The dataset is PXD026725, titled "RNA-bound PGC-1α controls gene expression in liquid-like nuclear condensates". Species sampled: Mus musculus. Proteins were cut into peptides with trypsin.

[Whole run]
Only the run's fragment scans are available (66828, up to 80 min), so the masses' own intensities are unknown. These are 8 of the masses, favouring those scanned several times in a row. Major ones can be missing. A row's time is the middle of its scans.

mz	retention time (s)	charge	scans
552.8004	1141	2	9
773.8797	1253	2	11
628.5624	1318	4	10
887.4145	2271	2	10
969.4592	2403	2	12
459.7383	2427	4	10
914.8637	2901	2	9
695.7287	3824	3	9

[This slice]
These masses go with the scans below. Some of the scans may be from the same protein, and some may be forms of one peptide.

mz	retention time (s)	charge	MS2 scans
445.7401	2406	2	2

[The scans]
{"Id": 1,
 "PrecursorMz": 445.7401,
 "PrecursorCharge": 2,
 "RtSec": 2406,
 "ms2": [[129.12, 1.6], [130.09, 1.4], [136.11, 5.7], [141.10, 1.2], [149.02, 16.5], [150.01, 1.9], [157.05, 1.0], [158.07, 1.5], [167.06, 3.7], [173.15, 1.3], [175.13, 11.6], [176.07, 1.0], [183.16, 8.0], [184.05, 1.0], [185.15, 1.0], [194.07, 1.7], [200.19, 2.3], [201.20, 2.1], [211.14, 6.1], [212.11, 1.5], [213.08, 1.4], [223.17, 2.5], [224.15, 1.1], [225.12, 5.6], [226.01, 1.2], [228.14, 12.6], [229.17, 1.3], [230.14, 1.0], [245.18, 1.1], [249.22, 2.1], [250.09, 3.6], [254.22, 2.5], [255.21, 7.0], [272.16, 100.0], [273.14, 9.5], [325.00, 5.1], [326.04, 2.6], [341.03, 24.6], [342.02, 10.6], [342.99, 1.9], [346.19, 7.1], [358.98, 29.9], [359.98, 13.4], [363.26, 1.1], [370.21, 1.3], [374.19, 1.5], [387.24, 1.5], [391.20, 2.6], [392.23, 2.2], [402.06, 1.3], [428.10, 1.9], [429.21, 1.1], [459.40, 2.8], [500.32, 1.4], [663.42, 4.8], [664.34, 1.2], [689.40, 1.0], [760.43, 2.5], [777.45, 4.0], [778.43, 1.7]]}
Top hit: LNYLDPR
P(correct): 0.25
Source protein: DNA topoisomerase 1 (Top1, Q04750) (or a close relative), if the peptide is right
Peak annotations: [(228.14, "b2"), (391.20, "b3")]

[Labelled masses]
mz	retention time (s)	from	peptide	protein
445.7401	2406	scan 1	LNYLDPR (only a guess)	Top1 (or a close relative), if the peptide is right